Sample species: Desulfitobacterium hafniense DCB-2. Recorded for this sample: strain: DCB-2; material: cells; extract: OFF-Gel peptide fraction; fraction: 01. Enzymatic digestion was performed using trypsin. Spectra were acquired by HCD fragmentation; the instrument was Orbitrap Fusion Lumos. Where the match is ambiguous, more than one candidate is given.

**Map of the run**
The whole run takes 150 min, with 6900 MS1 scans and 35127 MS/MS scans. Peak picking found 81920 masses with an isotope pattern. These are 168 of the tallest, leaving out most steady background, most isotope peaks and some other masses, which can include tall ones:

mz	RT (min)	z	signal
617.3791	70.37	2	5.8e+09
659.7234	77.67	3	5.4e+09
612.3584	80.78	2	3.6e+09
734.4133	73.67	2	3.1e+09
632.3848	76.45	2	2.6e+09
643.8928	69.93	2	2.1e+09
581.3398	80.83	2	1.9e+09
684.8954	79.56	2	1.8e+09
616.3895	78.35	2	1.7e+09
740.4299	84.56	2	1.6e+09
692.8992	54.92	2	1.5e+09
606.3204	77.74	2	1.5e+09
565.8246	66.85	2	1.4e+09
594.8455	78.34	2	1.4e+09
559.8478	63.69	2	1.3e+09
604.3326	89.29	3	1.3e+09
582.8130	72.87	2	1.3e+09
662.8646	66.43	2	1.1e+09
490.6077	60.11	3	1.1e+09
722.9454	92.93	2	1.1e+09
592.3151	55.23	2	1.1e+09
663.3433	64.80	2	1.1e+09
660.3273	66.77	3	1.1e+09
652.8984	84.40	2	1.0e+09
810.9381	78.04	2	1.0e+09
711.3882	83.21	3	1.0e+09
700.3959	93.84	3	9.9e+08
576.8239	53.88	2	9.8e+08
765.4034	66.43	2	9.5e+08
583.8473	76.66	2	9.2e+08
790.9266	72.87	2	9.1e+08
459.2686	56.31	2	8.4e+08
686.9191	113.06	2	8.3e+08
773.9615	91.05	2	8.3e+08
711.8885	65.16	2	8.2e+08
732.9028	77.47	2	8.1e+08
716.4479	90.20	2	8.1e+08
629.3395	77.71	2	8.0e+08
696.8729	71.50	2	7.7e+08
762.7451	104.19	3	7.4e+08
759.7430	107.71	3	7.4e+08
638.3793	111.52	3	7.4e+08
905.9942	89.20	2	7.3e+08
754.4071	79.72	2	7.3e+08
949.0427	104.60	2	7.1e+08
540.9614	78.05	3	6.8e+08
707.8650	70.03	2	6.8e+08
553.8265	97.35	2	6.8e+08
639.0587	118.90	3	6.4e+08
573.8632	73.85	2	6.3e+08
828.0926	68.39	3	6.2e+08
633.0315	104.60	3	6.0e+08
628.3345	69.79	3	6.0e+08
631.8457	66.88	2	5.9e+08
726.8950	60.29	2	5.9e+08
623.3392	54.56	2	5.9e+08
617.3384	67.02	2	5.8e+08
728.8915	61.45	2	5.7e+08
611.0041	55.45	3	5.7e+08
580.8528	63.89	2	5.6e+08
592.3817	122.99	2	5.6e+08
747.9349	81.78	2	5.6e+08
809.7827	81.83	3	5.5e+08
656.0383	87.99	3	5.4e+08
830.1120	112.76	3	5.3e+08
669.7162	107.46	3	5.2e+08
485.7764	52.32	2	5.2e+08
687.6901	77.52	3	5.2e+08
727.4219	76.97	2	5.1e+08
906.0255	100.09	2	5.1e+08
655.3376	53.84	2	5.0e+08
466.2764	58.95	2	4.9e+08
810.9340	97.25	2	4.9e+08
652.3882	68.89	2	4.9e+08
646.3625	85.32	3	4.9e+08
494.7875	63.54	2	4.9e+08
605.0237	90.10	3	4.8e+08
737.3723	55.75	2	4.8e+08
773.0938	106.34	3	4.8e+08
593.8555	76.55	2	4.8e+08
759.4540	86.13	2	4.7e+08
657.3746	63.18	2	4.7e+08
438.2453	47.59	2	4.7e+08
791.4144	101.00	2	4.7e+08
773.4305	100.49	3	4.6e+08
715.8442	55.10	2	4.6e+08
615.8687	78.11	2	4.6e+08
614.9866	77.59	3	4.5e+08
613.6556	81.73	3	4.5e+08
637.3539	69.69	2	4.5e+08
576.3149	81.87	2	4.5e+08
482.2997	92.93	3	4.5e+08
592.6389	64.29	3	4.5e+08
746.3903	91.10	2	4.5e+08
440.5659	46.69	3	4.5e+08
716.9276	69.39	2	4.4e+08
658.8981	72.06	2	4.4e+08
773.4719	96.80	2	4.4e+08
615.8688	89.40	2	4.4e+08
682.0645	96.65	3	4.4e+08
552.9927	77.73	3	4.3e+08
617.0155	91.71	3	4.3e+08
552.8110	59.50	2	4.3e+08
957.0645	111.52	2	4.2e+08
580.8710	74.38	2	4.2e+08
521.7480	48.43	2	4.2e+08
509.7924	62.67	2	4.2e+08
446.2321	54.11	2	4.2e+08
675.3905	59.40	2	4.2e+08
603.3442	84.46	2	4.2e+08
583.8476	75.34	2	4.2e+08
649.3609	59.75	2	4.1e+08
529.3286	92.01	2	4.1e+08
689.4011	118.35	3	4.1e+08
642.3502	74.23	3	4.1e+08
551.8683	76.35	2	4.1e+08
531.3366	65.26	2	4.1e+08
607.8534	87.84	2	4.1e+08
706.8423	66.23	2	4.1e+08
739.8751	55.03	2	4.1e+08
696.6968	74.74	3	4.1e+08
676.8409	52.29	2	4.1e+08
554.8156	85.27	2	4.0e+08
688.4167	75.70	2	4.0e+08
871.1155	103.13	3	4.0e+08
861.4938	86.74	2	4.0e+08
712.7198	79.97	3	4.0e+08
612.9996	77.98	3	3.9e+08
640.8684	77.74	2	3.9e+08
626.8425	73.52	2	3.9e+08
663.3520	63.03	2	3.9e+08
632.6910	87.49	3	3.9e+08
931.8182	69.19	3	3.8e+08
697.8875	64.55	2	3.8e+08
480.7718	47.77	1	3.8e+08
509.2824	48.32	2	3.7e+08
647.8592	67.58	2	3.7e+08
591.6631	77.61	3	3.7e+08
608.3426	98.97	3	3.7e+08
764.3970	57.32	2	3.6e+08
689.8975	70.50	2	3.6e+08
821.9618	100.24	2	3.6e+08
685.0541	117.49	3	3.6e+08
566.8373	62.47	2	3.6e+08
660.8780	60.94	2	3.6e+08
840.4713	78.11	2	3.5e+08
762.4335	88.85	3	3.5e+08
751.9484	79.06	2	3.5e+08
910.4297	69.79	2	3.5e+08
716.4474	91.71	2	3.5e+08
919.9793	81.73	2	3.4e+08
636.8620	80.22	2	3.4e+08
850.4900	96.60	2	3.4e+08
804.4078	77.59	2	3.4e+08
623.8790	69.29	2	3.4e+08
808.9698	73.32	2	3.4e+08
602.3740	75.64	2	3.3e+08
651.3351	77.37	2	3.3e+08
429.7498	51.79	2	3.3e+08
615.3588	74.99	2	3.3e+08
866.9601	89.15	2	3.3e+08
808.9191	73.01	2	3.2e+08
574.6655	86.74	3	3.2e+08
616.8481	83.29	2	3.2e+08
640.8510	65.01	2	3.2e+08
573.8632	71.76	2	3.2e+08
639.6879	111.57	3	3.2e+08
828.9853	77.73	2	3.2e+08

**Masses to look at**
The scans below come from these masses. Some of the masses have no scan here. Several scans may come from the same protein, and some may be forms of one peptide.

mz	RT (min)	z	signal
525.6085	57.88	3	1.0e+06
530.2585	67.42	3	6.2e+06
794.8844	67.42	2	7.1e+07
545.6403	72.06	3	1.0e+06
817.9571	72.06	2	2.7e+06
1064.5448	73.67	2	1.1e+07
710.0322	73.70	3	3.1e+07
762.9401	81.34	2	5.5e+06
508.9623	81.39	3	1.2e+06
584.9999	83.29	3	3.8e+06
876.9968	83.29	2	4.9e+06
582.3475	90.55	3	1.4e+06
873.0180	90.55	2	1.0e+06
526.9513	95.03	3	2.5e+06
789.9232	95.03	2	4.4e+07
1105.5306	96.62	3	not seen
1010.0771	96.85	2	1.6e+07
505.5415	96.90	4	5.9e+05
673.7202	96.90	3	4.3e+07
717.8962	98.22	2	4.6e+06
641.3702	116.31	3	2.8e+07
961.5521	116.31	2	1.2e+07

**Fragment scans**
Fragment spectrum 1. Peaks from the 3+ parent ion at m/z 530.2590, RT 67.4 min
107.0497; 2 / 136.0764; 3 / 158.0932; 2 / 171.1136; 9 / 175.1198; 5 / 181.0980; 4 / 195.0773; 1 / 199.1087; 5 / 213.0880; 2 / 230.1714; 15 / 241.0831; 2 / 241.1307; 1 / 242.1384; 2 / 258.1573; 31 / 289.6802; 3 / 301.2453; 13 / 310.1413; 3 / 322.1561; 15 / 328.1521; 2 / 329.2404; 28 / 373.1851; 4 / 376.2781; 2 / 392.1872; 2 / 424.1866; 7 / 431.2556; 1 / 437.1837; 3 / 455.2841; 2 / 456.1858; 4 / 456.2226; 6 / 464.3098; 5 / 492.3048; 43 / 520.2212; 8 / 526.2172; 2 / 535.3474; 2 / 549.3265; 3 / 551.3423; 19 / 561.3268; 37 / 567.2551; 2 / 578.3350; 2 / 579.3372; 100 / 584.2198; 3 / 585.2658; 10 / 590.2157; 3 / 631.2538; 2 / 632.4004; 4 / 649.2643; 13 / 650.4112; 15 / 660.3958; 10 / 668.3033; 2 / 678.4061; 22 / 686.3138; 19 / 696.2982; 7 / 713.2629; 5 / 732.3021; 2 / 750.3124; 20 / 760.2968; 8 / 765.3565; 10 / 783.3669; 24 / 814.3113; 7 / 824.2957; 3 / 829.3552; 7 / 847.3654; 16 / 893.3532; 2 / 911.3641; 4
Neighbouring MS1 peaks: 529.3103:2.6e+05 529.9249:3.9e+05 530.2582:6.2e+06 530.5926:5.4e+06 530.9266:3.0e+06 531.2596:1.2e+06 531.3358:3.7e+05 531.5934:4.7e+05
Leading candidate: (tmt)-VYSVPTEM(ox)DM(ox)R [99%]
Explained peaks: 579.34 b3 | 492.30 b2 | 561.33 b3-H2O | 258.16 y2-CH4SO | 329.24 b1 | 678.41 b4 | 750.31 y6-CH4SO | 551.34 a3 | 847.37 y7-CH4SO | 650.41 a4 | 322.16 y2 | 230.17 tag ion | 649.26 y5-CH4SO | 301.25 a1 | 660.40 b4-H2O | 171.11 int(PT-CO) | 520.22 y4-CH4SO | 814.31 y6 | 424.19 y7-CH4SO²⁺ | 199.11 int(PT) | 713.26 y5 | 464.31 a2 | 175.12 y1 | 911.36 y7 | 456.19 y7²⁺ | 373.19 y3-CH4SO | 181.10 int(PT-H2O) | 584.22 y4 | 437.18 y3 | 136.08 immonium Y | 310.14 int(PTE-H2O) | 590.22 int(PTEM(ox)D) | 893.35 y7-H2O | 158.09 y1-NH3 | 328.15 int(PTE)

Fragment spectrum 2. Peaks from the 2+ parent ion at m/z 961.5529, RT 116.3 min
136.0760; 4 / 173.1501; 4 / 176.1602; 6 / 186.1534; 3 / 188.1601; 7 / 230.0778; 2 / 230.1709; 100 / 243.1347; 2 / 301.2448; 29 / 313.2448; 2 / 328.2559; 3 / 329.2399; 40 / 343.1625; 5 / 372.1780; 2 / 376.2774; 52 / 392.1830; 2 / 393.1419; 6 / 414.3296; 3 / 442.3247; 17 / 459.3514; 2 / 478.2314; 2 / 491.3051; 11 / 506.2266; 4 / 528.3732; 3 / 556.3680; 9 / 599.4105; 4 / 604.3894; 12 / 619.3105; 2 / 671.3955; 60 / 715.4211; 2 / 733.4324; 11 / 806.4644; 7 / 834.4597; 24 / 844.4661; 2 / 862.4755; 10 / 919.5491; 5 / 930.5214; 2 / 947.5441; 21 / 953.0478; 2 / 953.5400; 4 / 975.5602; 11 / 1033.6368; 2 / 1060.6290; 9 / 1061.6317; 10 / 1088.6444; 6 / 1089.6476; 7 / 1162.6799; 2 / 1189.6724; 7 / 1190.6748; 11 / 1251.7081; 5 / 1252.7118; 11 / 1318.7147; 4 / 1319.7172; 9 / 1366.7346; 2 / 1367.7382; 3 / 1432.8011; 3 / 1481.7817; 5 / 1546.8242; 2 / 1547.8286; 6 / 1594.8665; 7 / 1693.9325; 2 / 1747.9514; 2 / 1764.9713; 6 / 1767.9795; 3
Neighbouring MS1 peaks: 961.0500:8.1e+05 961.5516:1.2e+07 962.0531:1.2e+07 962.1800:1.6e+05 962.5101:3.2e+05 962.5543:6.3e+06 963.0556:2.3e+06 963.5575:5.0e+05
Leading candidate: (tmt)-VLNDYLLEELDK(tmt) [99%]
Explained peaks: 230.17 tag ion | 671.40 b4 | 376.28 y1 | 329.24 b1 | 301.24 a1 | 834.46 b5 | 947.54 b6 | 442.32 b2 | 604.39 y3 | 733.43 y4 | 491.31 y2 | 975.56 y6 | 1061.63 b7 iso1 | 862.48 y5 | 1060.63 b7 | 556.37 b3 | 806.46 a5 | 1189.67 b8 | 1089.65 y7 iso1 | 393.14 int(NDY) | 1088.64 y7 | 343.16 int(LND) | 1251.71 y8 | 919.55 a6 | 1318.71 b9 | 506.23 int(LNDY) | 136.08 immonium Y | 414.33 a2 | 528.37 a3 | 243.13 int(LE) | 392.18 int(DYL) | 953.05 precursor-NH3²⁺ | 844.47 y5-H2O | 372.18 int(LEE) | 230.08 int(ND) | 930.52 b6-NH3 | 715.42 y4-H2O | 1546.82 b11 | 1366.73 y9

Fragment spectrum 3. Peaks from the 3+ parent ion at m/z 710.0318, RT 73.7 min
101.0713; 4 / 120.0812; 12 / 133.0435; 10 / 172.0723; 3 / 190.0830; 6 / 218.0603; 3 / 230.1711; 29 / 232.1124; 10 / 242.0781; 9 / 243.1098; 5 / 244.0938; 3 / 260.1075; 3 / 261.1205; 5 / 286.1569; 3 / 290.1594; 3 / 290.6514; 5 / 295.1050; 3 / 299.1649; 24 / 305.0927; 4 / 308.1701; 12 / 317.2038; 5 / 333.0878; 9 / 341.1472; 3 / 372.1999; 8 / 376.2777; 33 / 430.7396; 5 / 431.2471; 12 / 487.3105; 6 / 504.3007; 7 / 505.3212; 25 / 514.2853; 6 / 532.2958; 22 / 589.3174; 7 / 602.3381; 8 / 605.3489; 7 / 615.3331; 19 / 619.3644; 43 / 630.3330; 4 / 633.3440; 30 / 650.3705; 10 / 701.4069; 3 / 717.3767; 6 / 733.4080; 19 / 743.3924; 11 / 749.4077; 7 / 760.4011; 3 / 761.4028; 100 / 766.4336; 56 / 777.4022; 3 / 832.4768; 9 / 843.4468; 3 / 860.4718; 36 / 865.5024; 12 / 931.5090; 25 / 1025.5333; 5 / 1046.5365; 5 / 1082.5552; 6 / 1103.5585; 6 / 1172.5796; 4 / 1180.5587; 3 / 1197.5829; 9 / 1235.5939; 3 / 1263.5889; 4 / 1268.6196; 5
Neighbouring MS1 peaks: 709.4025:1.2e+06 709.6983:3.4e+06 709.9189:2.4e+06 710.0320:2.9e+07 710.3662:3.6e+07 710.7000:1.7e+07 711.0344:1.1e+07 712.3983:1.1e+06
Leading candidate: (tmt)-SNTTQVAN(deam)GC(cam)VFNEK(tmt) [99%]
Explained peaks: 761.40 b5 | 766.43 y4 | 619.36 y3 | 860.47 b6 | 376.28 y1 | 633.34 b4 | 230.17 tag ion | 931.51 b7 | 505.32 y2 | 532.30 b3 | 615.33 b4-H2O | 733.41 a5 | 865.50 y5 | 431.25 b2 | 120.08 immonium F | 743.39 b5-H2O | 133.04 immonium C(cam) | 232.11 int(C(cam)V-CO) | 832.48 a6 | 1197.58 y8 | 333.09 int(N(deam)GC(cam)) | 602.34 y3-NH3 | 749.41 y4-NH3 | 504.30 a3 | 605.35 a4 | 1082.56 y7 | 1103.56 b9 | 487.31 y2-H2O | 514.29 b3-H2O | 1046.54 b8 | 1268.62 y9 | 1025.53 y6 | 317.20 b1 | 101.07 immonium Q | 1263.59 b10 | 260.11 int(C(cam)V) | 244.09 int(NE) | 1235.59 a10 | 1180.56 y8-NH3 | 218.06 int(GC(cam)) | 843.45 b6-NH3

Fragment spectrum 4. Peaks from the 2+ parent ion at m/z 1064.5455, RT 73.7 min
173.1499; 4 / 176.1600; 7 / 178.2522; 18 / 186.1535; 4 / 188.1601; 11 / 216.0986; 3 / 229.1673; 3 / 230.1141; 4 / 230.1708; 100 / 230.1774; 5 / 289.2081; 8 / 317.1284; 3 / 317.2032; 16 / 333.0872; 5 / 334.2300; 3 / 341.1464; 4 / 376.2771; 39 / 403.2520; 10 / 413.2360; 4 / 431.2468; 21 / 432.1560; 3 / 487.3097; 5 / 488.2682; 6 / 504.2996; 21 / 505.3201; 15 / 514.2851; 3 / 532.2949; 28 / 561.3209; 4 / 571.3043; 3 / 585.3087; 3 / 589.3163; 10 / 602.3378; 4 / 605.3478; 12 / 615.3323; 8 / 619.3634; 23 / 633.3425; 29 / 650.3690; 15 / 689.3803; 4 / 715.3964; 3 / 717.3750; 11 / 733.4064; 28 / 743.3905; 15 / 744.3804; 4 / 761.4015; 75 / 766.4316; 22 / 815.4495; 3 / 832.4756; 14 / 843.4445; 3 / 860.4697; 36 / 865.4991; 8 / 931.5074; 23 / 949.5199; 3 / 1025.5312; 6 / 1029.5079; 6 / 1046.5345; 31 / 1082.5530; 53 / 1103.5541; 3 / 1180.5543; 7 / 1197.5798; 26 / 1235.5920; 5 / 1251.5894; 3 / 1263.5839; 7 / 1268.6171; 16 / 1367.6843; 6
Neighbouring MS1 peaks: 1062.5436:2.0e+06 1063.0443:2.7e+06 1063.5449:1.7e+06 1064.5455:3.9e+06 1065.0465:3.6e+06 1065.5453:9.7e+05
Same neutral mass as scan 3, in a different charge state and at about the same time. Shared peaks include scan 3's y2, y3, y4, y5, y6, y7, y8 and y9.
Leading candidate: (tmt)-SNTTQVAN(deam)GC(cam)VFNEK(tmt) [99%]
Explained peaks: 230.17 tag ion | 761.40 b5 | 1082.55 y7 | 376.28 y1 | 860.47 b6 | 1046.53 b8 | 633.34 b4 | 733.41 a5 | 532.29 b3 | 1197.58 y8 | 619.36 y3 | 931.51 b7 | 766.43 y4 | 504.30 a3 | 431.25 b2 | 317.20 b1 | 1268.62 y9 | 505.32 y2 | 743.39 b5-H2O | 832.48 a6 | 605.35 a4 | 403.25 a2 | 615.33 b4-H2O | 289.21 a1 | 865.50 y5 | 1180.55 y8-NH3 | 1263.58 b10 | 1025.53 y6 | 1029.51 b8-NH3 | 1367.68 y10 | 487.31 y2-H2O | 1235.59 a10 | 333.09 int(N(deam)GC(cam)) | 744.38 b5-NH3 | 413.24 b2-H2O | 602.34 y3-NH3 | 230.11 int(TQ) | 514.29 b3-H2O | 1103.55 b9 | 432.16 int(N(deam)GC(cam)V) | 843.44 b6-NH3 | 216.10 int(NT) | 317.13 int(GC(cam)V) | 1251.59 y9-NH3

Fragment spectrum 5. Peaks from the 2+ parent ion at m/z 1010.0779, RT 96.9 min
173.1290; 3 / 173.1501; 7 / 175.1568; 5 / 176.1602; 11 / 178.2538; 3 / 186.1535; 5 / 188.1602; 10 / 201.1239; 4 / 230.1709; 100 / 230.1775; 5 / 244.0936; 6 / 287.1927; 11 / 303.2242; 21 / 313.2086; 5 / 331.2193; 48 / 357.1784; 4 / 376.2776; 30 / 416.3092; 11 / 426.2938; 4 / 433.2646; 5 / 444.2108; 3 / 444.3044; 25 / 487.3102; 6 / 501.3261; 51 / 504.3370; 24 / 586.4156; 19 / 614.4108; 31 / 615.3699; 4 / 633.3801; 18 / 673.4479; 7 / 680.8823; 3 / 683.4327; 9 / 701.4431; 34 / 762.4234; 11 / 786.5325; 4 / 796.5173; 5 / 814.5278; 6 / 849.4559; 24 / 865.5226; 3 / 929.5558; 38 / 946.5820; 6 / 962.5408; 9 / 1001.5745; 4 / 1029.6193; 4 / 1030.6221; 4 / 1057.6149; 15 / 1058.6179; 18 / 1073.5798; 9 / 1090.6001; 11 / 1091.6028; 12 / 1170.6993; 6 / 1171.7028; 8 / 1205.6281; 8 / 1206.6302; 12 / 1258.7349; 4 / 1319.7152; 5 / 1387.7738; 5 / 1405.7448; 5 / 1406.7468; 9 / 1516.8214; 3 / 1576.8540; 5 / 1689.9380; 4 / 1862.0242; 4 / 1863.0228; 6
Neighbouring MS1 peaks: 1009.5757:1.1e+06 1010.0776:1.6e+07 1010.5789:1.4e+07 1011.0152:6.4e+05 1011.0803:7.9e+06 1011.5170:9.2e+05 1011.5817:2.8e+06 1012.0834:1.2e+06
Leading candidate: (tmt)-TLGLSIDQLSEEQK(tmt) [99%]
Explained peaks: 230.17 tag ion | 501.33 b3 | 331.22 b1 | 929.56 b7 | 701.44 b5 | 614.41 b4 | 376.28 y1 | 444.30 b2 | 849.46 y5 | 504.34 y2 | 303.22 a1 | 586.42 a4 | 1058.62 b8 iso1 | 633.38 y3 | 1057.61 b8 | 1091.60 y7 iso1 | 1206.63 y8 iso1 | 1090.60 y7 | 416.31 a2 | 762.42 y4 | 683.43 b5-H2O | 962.54 y6 | 1073.58 y7-NH3 | 1205.63 y8 | 1171.70 b9 iso1 | 673.45 a5 | 244.09 int(DQ) | 487.31 y2-NH3 | 814.53 b6 | 1170.70 b9 | 796.52 b6-H2O | 1405.74 y10 | 786.53 a6 | 615.37 y3-H2O | 1030.62 a8 iso1 | 357.18 int(IDQ) | 1029.62 a8 | 201.12 int(LS) | 426.29 b2-H2O | 173.13 int(LS-CO) | 444.21 int(SIDQ)

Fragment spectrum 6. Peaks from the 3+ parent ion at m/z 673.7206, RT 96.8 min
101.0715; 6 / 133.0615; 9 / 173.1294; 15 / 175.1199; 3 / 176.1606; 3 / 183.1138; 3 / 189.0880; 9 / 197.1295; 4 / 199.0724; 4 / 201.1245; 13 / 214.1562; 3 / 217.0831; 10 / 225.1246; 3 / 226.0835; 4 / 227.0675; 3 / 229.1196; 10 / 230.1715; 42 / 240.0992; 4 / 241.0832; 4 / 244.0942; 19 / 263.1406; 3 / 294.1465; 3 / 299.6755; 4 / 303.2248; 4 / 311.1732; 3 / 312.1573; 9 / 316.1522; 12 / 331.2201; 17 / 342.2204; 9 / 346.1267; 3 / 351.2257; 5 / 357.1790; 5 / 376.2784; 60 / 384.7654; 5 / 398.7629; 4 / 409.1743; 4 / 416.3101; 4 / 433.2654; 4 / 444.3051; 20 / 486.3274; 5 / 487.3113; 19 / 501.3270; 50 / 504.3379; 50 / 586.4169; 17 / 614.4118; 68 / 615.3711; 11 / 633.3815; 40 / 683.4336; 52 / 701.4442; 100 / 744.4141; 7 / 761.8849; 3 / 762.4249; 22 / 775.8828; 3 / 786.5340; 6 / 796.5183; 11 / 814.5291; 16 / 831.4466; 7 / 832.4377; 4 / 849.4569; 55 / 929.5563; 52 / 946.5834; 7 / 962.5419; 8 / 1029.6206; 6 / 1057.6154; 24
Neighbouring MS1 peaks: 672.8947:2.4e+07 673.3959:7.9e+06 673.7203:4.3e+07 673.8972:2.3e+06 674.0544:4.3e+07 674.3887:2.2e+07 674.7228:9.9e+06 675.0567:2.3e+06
Same neutral mass as scan 5, at another charge and at about the same time. Recurring here: scan 5's b7, b8, y1, y2, y3, y4, y5 and y6.
Leading candidate: (tmt)-TLGLSIDQLSEEQK(tmt) [99%]
Explained peaks: 701.44 b5 | 614.41 b4 | 376.28 y1 | 849.46 y5 | 683.43 b5-H2O | 929.56 b7 | 501.33 b3 | 504.34 y2 | 230.17 tag ion | 633.38 y3 | 1057.62 b8 | 762.42 y4 | 444.31 b2 | 487.31 y2-NH3 | 244.09 int(DQ) | 331.22 b1 | 586.42 a4 | 814.53 b6 | 173.13 int(LS-CO) | 201.12 int(LS) | 316.15 int(SID) | 615.37 y3-H2O | 796.52 b6-H2O | 217.08 int(SE) | 229.12 int(ID) | 189.09 int(SE-CO) | 962.54 y6 | 744.41 y4-H2O | 831.45 y5-H2O | 101.07 immonium Q | 1029.62 a8 | 786.53 a6 | 357.18 int(IDQ) | 486.33 y2-H2O | 832.44 y5-NH3 | 303.22 a1 | 199.07 int(SE-H2O) | 416.31 a2 | 183.11 int(LS-H2O) | 346.13 int(SEE)

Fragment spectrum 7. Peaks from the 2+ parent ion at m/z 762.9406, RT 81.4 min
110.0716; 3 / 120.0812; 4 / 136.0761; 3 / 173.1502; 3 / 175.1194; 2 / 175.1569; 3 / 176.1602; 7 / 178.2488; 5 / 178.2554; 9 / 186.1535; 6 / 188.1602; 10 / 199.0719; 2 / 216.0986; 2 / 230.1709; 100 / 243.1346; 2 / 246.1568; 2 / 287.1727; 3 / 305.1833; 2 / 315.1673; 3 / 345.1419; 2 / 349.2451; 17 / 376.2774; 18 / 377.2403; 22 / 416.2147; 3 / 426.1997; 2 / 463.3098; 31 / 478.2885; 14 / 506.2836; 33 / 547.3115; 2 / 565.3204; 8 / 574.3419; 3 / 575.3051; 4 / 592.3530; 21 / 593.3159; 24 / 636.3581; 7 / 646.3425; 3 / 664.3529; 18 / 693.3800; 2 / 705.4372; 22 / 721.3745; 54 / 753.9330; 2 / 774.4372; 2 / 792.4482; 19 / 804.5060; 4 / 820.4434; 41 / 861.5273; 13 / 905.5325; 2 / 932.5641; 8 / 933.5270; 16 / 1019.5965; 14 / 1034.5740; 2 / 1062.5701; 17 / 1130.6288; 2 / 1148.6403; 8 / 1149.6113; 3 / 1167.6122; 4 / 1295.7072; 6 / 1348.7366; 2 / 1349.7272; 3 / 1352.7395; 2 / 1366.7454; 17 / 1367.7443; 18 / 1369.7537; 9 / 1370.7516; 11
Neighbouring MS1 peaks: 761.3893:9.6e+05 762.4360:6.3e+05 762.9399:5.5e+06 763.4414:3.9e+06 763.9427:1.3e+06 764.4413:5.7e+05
Leading candidate: (tmt)-FESAGVIESK(tmt) [99%]
Explained peaks: 230.17 tag ion | 721.37 b5 | 820.44 b6 | 506.28 b2 | 463.31 y2 | 593.32 b3 | 377.24 b1 | 705.44 y4 | 592.35 y3 | 792.45 a6 | 664.35 b4 | 376.28 y1 | 1062.57 b8 | 349.25 a1 | 933.53 b7 | 478.29 a2 | 1019.60 y8 | 861.53 y6 | 565.32 a3 | 932.56 y7 | 1148.64 y9 | 636.36 a4 | 804.51 y5 | 575.31 b3-H2O | 120.08 immonium F | 1149.61 b9 | 574.34 y3-H2O | 646.34 b4-H2O | 315.17 int(SAGV) | 1130.63 y9-H2O | 216.10 int(SAG) | 905.53 a7 | 693.38 a5 | 1034.57 a8 | 753.93 precursor-H2O²⁺ | 243.13 int(IE) | 345.14 int(ESAG)

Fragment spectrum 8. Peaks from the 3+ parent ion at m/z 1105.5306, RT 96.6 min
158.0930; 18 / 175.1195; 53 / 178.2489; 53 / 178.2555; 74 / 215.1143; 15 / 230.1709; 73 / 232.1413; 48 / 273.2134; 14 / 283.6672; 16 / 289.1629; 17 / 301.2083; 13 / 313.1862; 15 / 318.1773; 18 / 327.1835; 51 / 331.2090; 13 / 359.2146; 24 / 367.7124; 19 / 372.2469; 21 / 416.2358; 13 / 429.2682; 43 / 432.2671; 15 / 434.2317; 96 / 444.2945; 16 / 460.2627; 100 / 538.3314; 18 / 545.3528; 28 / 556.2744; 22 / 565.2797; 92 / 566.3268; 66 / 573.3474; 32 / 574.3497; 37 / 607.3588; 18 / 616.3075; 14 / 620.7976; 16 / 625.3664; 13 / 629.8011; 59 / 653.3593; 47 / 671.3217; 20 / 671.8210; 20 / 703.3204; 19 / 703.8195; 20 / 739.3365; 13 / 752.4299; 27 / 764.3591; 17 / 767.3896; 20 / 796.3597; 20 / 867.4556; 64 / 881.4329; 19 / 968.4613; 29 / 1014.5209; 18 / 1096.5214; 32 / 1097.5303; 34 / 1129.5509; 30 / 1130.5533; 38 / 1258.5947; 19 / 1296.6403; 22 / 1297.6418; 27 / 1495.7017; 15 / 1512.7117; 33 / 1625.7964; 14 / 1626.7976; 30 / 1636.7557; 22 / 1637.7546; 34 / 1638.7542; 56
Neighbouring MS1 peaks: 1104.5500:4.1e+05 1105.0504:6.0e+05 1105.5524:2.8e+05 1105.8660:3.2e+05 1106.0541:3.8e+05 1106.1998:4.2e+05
Leading candidate: (tmt)-AAGHSVDFDEM(ox)ANVLSESIQSNC(cam)YIVGR [99%]
Explained peaks: 434.23 b7²⁺ | 565.28 b9²⁺ | 230.17 tag ion | 566.33 b4 | 867.46 b7 | 629.80 b10²⁺ | 175.12 y1 | 327.18 b5²⁺ | 232.14 y2 | 653.36 b5 | 429.27 b3 | 1130.55 b9 iso1 | 1097.53 y9 iso1 | 1512.71 y13 | 1096.52 y9 | 1129.55 b9 | 968.46 y8 | 752.43 b6 | 1297.64 y11 iso1 | 1296.64 y11 | 556.27 b9-H2O²⁺ | 372.25 b2 | 767.39 y6 | 703.82 b11²⁺ iso1 | 703.32 b11²⁺ | 367.71 b6-H2O²⁺ | 881.43 y7 | 1258.59 b10 | 538.33 a4 | 318.18 b5-H2O²⁺ | 607.36 y5 | 1014.52 b8 | 158.09 y1-NH3 | 444.29 y4 | 283.67 b4²⁺ | 620.80 b10-H2O²⁺ | 215.11 y2-NH3 | 1495.70 y13-NH3 | 273.21 a1 | 1625.80 y14 | 625.37 a5 | 301.21 b1 | 331.21 y3

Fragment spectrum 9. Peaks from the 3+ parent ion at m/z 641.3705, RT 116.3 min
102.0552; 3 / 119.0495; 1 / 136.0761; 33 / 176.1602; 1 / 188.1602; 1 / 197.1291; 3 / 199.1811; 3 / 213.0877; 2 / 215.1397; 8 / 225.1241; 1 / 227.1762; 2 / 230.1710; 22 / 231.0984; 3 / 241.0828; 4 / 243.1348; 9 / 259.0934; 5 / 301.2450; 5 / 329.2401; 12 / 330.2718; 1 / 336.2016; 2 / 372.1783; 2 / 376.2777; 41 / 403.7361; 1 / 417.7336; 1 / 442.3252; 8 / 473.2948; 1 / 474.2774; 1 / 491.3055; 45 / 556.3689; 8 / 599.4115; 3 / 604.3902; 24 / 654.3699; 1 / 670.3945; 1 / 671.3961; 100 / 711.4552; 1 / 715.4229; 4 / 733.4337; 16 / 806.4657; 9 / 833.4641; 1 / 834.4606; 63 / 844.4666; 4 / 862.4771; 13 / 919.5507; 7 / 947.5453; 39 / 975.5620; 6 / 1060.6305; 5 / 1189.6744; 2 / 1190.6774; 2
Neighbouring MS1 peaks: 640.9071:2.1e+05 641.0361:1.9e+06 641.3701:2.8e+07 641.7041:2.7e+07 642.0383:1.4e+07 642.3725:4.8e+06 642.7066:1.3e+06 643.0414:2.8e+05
The same neutral mass as scan 2, in a different charge state and at about the same time. Shared peaks include that scan's b7, b8, y1, y2, y3, y4, y5 and y6.
Leading candidate: (tmt)-VLNDYLLEELDK(tmt) [99%]
Explained peaks: 671.40 b4 | 834.46 b5 | 491.31 y2 | 376.28 y1 | 947.55 b6 | 136.08 immonium Y | 604.39 y3 | 230.17 tag ion | 733.43 y4 | 862.48 y5 | 329.24 b1 | 806.47 a5 | 243.13 int(LE) | 556.37 b3 | 442.33 b2 | 215.14 int(LE-CO) | 919.55 a6 | 975.56 y6 | 301.25 a1 | 1060.63 b7 | 259.09 int(EE) | 844.47 y5-H2O | 715.42 y4-H2O | 241.08 int(EE-H2O) | 231.10 int(EE-CO) | 199.18 int(LL-CO) | 102.06 immonium E | 372.18 int(LEE) | 1190.68 b8 iso1 | 227.18 int(LL) | 1189.67 b8 | 654.37 b4-NH3 | 473.29 y2-H2O | 225.12 int(LE-H2O) | 474.28 y2-NH3

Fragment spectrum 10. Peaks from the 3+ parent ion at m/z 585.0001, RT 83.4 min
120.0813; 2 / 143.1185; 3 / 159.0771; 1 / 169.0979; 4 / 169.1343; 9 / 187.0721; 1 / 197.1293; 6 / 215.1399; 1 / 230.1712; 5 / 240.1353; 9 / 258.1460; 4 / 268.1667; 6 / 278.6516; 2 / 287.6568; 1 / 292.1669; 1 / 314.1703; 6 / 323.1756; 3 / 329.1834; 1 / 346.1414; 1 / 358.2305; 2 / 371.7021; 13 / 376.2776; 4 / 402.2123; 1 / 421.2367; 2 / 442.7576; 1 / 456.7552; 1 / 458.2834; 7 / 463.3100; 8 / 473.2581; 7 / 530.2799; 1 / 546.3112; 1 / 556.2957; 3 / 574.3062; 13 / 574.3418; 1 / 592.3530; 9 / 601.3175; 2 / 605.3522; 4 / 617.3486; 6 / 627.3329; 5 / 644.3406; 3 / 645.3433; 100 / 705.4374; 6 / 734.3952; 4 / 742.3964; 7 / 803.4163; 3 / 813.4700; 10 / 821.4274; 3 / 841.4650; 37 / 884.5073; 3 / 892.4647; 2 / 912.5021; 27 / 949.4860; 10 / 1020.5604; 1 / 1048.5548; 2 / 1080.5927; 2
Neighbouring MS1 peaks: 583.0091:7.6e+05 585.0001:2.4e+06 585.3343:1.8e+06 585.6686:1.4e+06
Relative to scan 7, the neutral mass is about 228.11 Da heavier. Shared peaks include that scan's y1, y2, y3 and y4. Shifted by that mass: that scan's b1 to 605.35 (b2 here), b2 to 734.40 (b3 here), b3 to 821.43 (b4 here), b4 to 892.46 (b5 here), b5 to 949.49 (b6 here).
Leading candidate: (tmt)-K(succ)FESAGVIESK(tmt) [90%]
Explained peaks: 949.49 b6 | 592.35 y3 | 463.31 y2 | 458.28 b1 | 705.44 y4 | 230.17 tag ion | 376.28 y1 | 605.35 b2 | 734.40 b3 | 803.42 b4-H2O | 821.43 b4 | 892.46 b5 | 1048.55 b7 | 120.08 immonium F | 1020.56 a7 | 574.34 y3-H2O | 402.21 b4-H2O²⁺

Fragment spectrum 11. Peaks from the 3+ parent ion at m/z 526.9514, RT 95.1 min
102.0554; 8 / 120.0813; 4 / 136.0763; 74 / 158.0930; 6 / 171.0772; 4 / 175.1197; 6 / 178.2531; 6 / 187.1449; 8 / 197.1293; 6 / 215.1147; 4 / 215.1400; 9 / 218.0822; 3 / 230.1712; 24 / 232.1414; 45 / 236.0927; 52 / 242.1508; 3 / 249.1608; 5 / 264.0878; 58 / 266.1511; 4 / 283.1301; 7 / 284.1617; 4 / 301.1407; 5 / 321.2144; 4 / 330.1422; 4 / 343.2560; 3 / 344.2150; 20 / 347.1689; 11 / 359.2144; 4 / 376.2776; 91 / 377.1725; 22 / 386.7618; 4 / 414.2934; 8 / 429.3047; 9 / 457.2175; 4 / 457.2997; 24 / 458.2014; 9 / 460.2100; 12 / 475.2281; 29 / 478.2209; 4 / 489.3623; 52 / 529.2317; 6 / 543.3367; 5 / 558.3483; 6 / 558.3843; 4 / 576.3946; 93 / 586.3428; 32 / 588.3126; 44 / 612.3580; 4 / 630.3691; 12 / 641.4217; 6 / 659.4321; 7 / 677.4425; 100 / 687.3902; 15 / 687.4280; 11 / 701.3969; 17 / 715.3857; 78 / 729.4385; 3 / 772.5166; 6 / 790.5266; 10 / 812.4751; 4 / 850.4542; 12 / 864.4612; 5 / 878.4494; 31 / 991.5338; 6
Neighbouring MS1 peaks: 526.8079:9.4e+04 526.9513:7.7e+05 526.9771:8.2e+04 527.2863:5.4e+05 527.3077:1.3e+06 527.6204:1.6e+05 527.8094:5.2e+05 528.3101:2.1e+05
Leading candidate: (tmt)-NIEEYLLQDGR [99%]
Explained peaks: 715.39 b4 | 136.08 immonium Y | 232.14 y2 | 588.31 y5 | 586.34 b3 | 878.45 b5 | 475.23 y4 | 230.17 tag ion | 457.30 b2 | 344.22 b1 | 701.40 y6 | 687.39 a4 | 850.45 a5 | 347.17 y3 | 458.20 y4-NH3 | 429.30 a2 | 102.06 immonium E | 991.53 b6 | 158.09 y1-NH3 | 175.12 y1 | 558.35 a3 | 864.46 y7 | 215.11 y2-NH3 | 457.22 y4-H2O | 330.14 y3-NH3

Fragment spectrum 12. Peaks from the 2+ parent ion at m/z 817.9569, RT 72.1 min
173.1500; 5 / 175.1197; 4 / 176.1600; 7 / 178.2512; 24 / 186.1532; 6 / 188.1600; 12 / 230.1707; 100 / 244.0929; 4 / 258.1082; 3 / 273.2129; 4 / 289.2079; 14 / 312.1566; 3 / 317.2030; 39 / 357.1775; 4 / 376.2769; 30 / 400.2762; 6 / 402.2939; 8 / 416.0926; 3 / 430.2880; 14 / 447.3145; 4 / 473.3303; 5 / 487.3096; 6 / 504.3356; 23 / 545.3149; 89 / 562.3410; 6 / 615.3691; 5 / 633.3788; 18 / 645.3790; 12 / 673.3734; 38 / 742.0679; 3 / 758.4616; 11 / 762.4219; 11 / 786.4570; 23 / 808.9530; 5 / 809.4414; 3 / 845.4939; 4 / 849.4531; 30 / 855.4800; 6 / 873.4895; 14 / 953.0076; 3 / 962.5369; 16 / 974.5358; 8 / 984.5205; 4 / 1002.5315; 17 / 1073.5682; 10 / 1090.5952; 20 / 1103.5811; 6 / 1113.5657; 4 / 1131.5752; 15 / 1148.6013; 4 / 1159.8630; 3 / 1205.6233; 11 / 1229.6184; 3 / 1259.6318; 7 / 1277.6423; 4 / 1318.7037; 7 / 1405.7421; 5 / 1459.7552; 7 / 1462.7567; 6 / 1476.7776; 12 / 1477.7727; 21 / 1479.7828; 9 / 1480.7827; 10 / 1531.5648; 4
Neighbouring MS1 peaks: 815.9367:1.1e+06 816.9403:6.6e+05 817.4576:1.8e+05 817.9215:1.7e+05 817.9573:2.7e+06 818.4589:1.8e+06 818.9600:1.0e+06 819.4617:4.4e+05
Compared with scan 6, the neutral mass is about 384.24 Da lighter. Shared peaks include scan 6's y1, y2, y3, y4, y5 and y6. Shifted by that mass: scan 6's b5 to 317.20 (b1 here), b6 to 430.29 (b2 here), b7 to 545.31 (b3 here), b8 to 673.37 (b4 here).
Leading candidate: (tmt)-SIDQLSEEQK(tmt) [99%]
Explained peaks: 230.17 tag ion | 545.31 b3 | 317.20 b1 | 673.37 b4 | 849.45 y5 | 376.28 y1 | 504.34 y2 | 786.46 b5 | 1090.60 y7 | 633.38 y3 | 1002.53 b7 | 962.54 y6 | 1131.58 b8 | 430.29 b2 | 289.21 a1 | 873.49 b6 | 645.38 a4 | 762.42 y4 | 1205.62 y8 | 758.46 a5 | 1073.57 y7-NH3 | 402.29 a2 | 974.54 a7 | 1259.63 b9 | 1318.70 y9 | 855.48 b6-H2O | 487.31 y2-NH3 | 1103.58 a8 | 615.37 y3-H2O | 808.95 precursor-H2O²⁺ | 244.09 int(DQ) | 984.52 b7-H2O | 1113.57 b8-H2O | 357.18 int(IDQ) | 845.49 a6 | 258.11 int(EQ) | 809.44 precursor-NH3²⁺

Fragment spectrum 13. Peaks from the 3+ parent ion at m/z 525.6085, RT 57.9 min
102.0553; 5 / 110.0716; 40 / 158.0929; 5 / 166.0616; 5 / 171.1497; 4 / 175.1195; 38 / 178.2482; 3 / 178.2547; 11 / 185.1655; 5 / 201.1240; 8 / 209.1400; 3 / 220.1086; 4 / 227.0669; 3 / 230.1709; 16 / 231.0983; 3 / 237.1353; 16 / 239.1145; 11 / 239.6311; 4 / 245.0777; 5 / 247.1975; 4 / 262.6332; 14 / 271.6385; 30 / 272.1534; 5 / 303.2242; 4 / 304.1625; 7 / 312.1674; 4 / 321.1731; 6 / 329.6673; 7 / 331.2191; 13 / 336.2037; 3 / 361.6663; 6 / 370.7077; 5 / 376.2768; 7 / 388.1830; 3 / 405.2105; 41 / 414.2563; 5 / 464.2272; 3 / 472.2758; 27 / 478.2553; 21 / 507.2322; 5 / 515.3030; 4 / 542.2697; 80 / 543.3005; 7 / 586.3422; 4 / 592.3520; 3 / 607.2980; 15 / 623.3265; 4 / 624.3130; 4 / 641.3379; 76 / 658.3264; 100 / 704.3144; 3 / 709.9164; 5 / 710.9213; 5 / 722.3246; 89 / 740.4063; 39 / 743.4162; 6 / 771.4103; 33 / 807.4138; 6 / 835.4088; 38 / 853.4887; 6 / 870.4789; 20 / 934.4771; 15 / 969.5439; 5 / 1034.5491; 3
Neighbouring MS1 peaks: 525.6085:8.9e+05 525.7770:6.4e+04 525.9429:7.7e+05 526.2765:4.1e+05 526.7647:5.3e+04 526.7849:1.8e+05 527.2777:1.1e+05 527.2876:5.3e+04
Leading candidate: (tmt)-TM(ox)EDIVVHTER [99%]
Explained peaks: 658.33 b4-CH4SO | 722.32 b4 | 542.27 y4 | 641.34 y5 | 405.21 y3 | 110.07 immonium H | 740.41 y6 | 835.41 b5 | 175.12 y1 | 771.41 b5-CH4SO | 271.64 y4²⁺ | 478.26 b2 | 870.48 b6-CH4SO | 237.14 int(VH) | 230.17 tag ion | 934.48 b6 | 607.30 b3 | 262.63 y4-H2O²⁺ | 331.22 b1 | 239.11 int(HT) | 543.30 b3-CH4SO | 304.16 y2 | 321.17 y5²⁺ | 853.49 y7 | 807.41 a5 | 158.09 y1-NH3 | 414.26 b2-CH4SO | 969.54 b7-CH4SO | 245.08 int(ED) | 102.06 immonium E | 370.71 y6²⁺ | 303.22 a1 | 312.17 y5-H2O²⁺ | 624.31 y5-NH3 | 623.33 y5-H2O | 227.07 int(ED-H2O) | 231.10 int(TE) | 388.18 y3-NH3 | 336.20 int(VVH) | 704.31 b4-H2O | 209.14 int(VH-CO)

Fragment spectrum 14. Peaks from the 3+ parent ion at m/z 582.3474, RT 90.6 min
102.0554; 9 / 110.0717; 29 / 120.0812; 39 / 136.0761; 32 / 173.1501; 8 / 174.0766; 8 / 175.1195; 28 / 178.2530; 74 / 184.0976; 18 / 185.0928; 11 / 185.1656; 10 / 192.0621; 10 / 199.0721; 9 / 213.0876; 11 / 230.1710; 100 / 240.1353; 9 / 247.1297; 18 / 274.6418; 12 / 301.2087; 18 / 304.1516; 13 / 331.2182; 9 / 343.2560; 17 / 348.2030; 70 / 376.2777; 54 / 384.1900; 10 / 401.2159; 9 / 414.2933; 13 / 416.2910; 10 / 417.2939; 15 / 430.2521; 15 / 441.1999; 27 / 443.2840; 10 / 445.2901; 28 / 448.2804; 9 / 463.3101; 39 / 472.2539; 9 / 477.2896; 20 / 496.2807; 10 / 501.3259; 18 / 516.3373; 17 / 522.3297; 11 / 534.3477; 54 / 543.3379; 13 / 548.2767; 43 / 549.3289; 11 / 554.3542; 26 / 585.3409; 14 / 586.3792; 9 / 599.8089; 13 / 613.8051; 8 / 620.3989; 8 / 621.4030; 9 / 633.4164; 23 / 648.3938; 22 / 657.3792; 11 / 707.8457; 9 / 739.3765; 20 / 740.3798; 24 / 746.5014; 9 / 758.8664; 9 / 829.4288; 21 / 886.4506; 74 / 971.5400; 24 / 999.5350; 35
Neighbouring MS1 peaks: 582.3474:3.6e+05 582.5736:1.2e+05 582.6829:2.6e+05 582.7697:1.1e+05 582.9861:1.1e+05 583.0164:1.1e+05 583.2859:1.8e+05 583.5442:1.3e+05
Leading candidate: (tmt)-AELGGGDGLLVASK(tmt) [99%]
Explained peaks: 230.17 tag ion | 886.45 b8 | 376.28 y1 | 534.35 y3 | 463.31 y2 | 999.54 b9 | 971.54 a9 | 633.42 y4 | 829.43 b7 | 301.21 b1 | 516.34 y3-H2O | 430.25 b2 | 543.34 b3 | 657.38 b5 | 102.06 immonium E | 746.50 y5

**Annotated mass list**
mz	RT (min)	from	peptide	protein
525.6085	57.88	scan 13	(tmt)-TM(ox)EDIVVHTER	codY
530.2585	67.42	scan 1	(tmt)-VYSVPTEM(ox)DM(ox)R	ahcY
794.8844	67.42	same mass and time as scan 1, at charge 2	(tmt)-VYSVPTEM(ox)DM(ox)R	ahcY
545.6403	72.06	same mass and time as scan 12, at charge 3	(tmt)-SIDQLSEEQK(tmt)	ahcY
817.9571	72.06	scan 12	(tmt)-SIDQLSEEQK(tmt)	ahcY
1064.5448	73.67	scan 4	(tmt)-SNTTQVAN(deam)GC(cam)VFNEK(tmt)	codY
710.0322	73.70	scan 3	(tmt)-SNTTQVAN(deam)GC(cam)VFNEK(tmt)	codY
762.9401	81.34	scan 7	(tmt)-FESAGVIESK(tmt)	codY
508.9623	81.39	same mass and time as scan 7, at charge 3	(tmt)-FESAGVIESK(tmt)	codY
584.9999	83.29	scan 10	(tmt)-K(succ)FESAGVIESK(tmt)	codY
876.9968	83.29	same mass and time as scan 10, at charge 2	(tmt)-K(succ)FESAGVIESK(tmt)	codY
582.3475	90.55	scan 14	(tmt)-AELGGGDGLLVASK(tmt)	codY
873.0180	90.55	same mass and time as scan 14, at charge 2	(tmt)-AELGGGDGLLVASK(tmt)	codY
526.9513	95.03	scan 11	(tmt)-NIEEYLLQDGR	ahcY
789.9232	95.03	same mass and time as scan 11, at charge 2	(tmt)-NIEEYLLQDGR	ahcY
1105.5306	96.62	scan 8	(tmt)-AAGHSVDFDEM(ox)ANVLSESIQSNC(cam)YIVGR	codY
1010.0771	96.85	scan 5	(tmt)-TLGLSIDQLSEEQK(tmt)	ahcY
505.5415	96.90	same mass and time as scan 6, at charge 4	(tmt)-TLGLSIDQLSEEQK(tmt)	ahcY
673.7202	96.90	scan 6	(tmt)-TLGLSIDQLSEEQK(tmt)	ahcY
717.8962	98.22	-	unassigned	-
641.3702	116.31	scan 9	(tmt)-VLNDYLLEELDK(tmt)	codY
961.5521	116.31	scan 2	(tmt)-VLNDYLLEELDK(tmt)	codY

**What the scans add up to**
- Scans 1, 5, 6, 11 and 12: 4 peptides of Adenosylhomocysteinase (ahcY, B8G010). These scans cover residues 329-339, 388-398 and 406-419 of its 428 residues.
- Scans 2, 3, 4, 7, 8, 9, 10, 13 and 14: 7 peptides of Global transcriptional regulator CodY (codY, B8FRG7). These scans cover residues 18-45, 62-72, 89-103, 194-207, 225-235 and 246-257 of its 262 residues.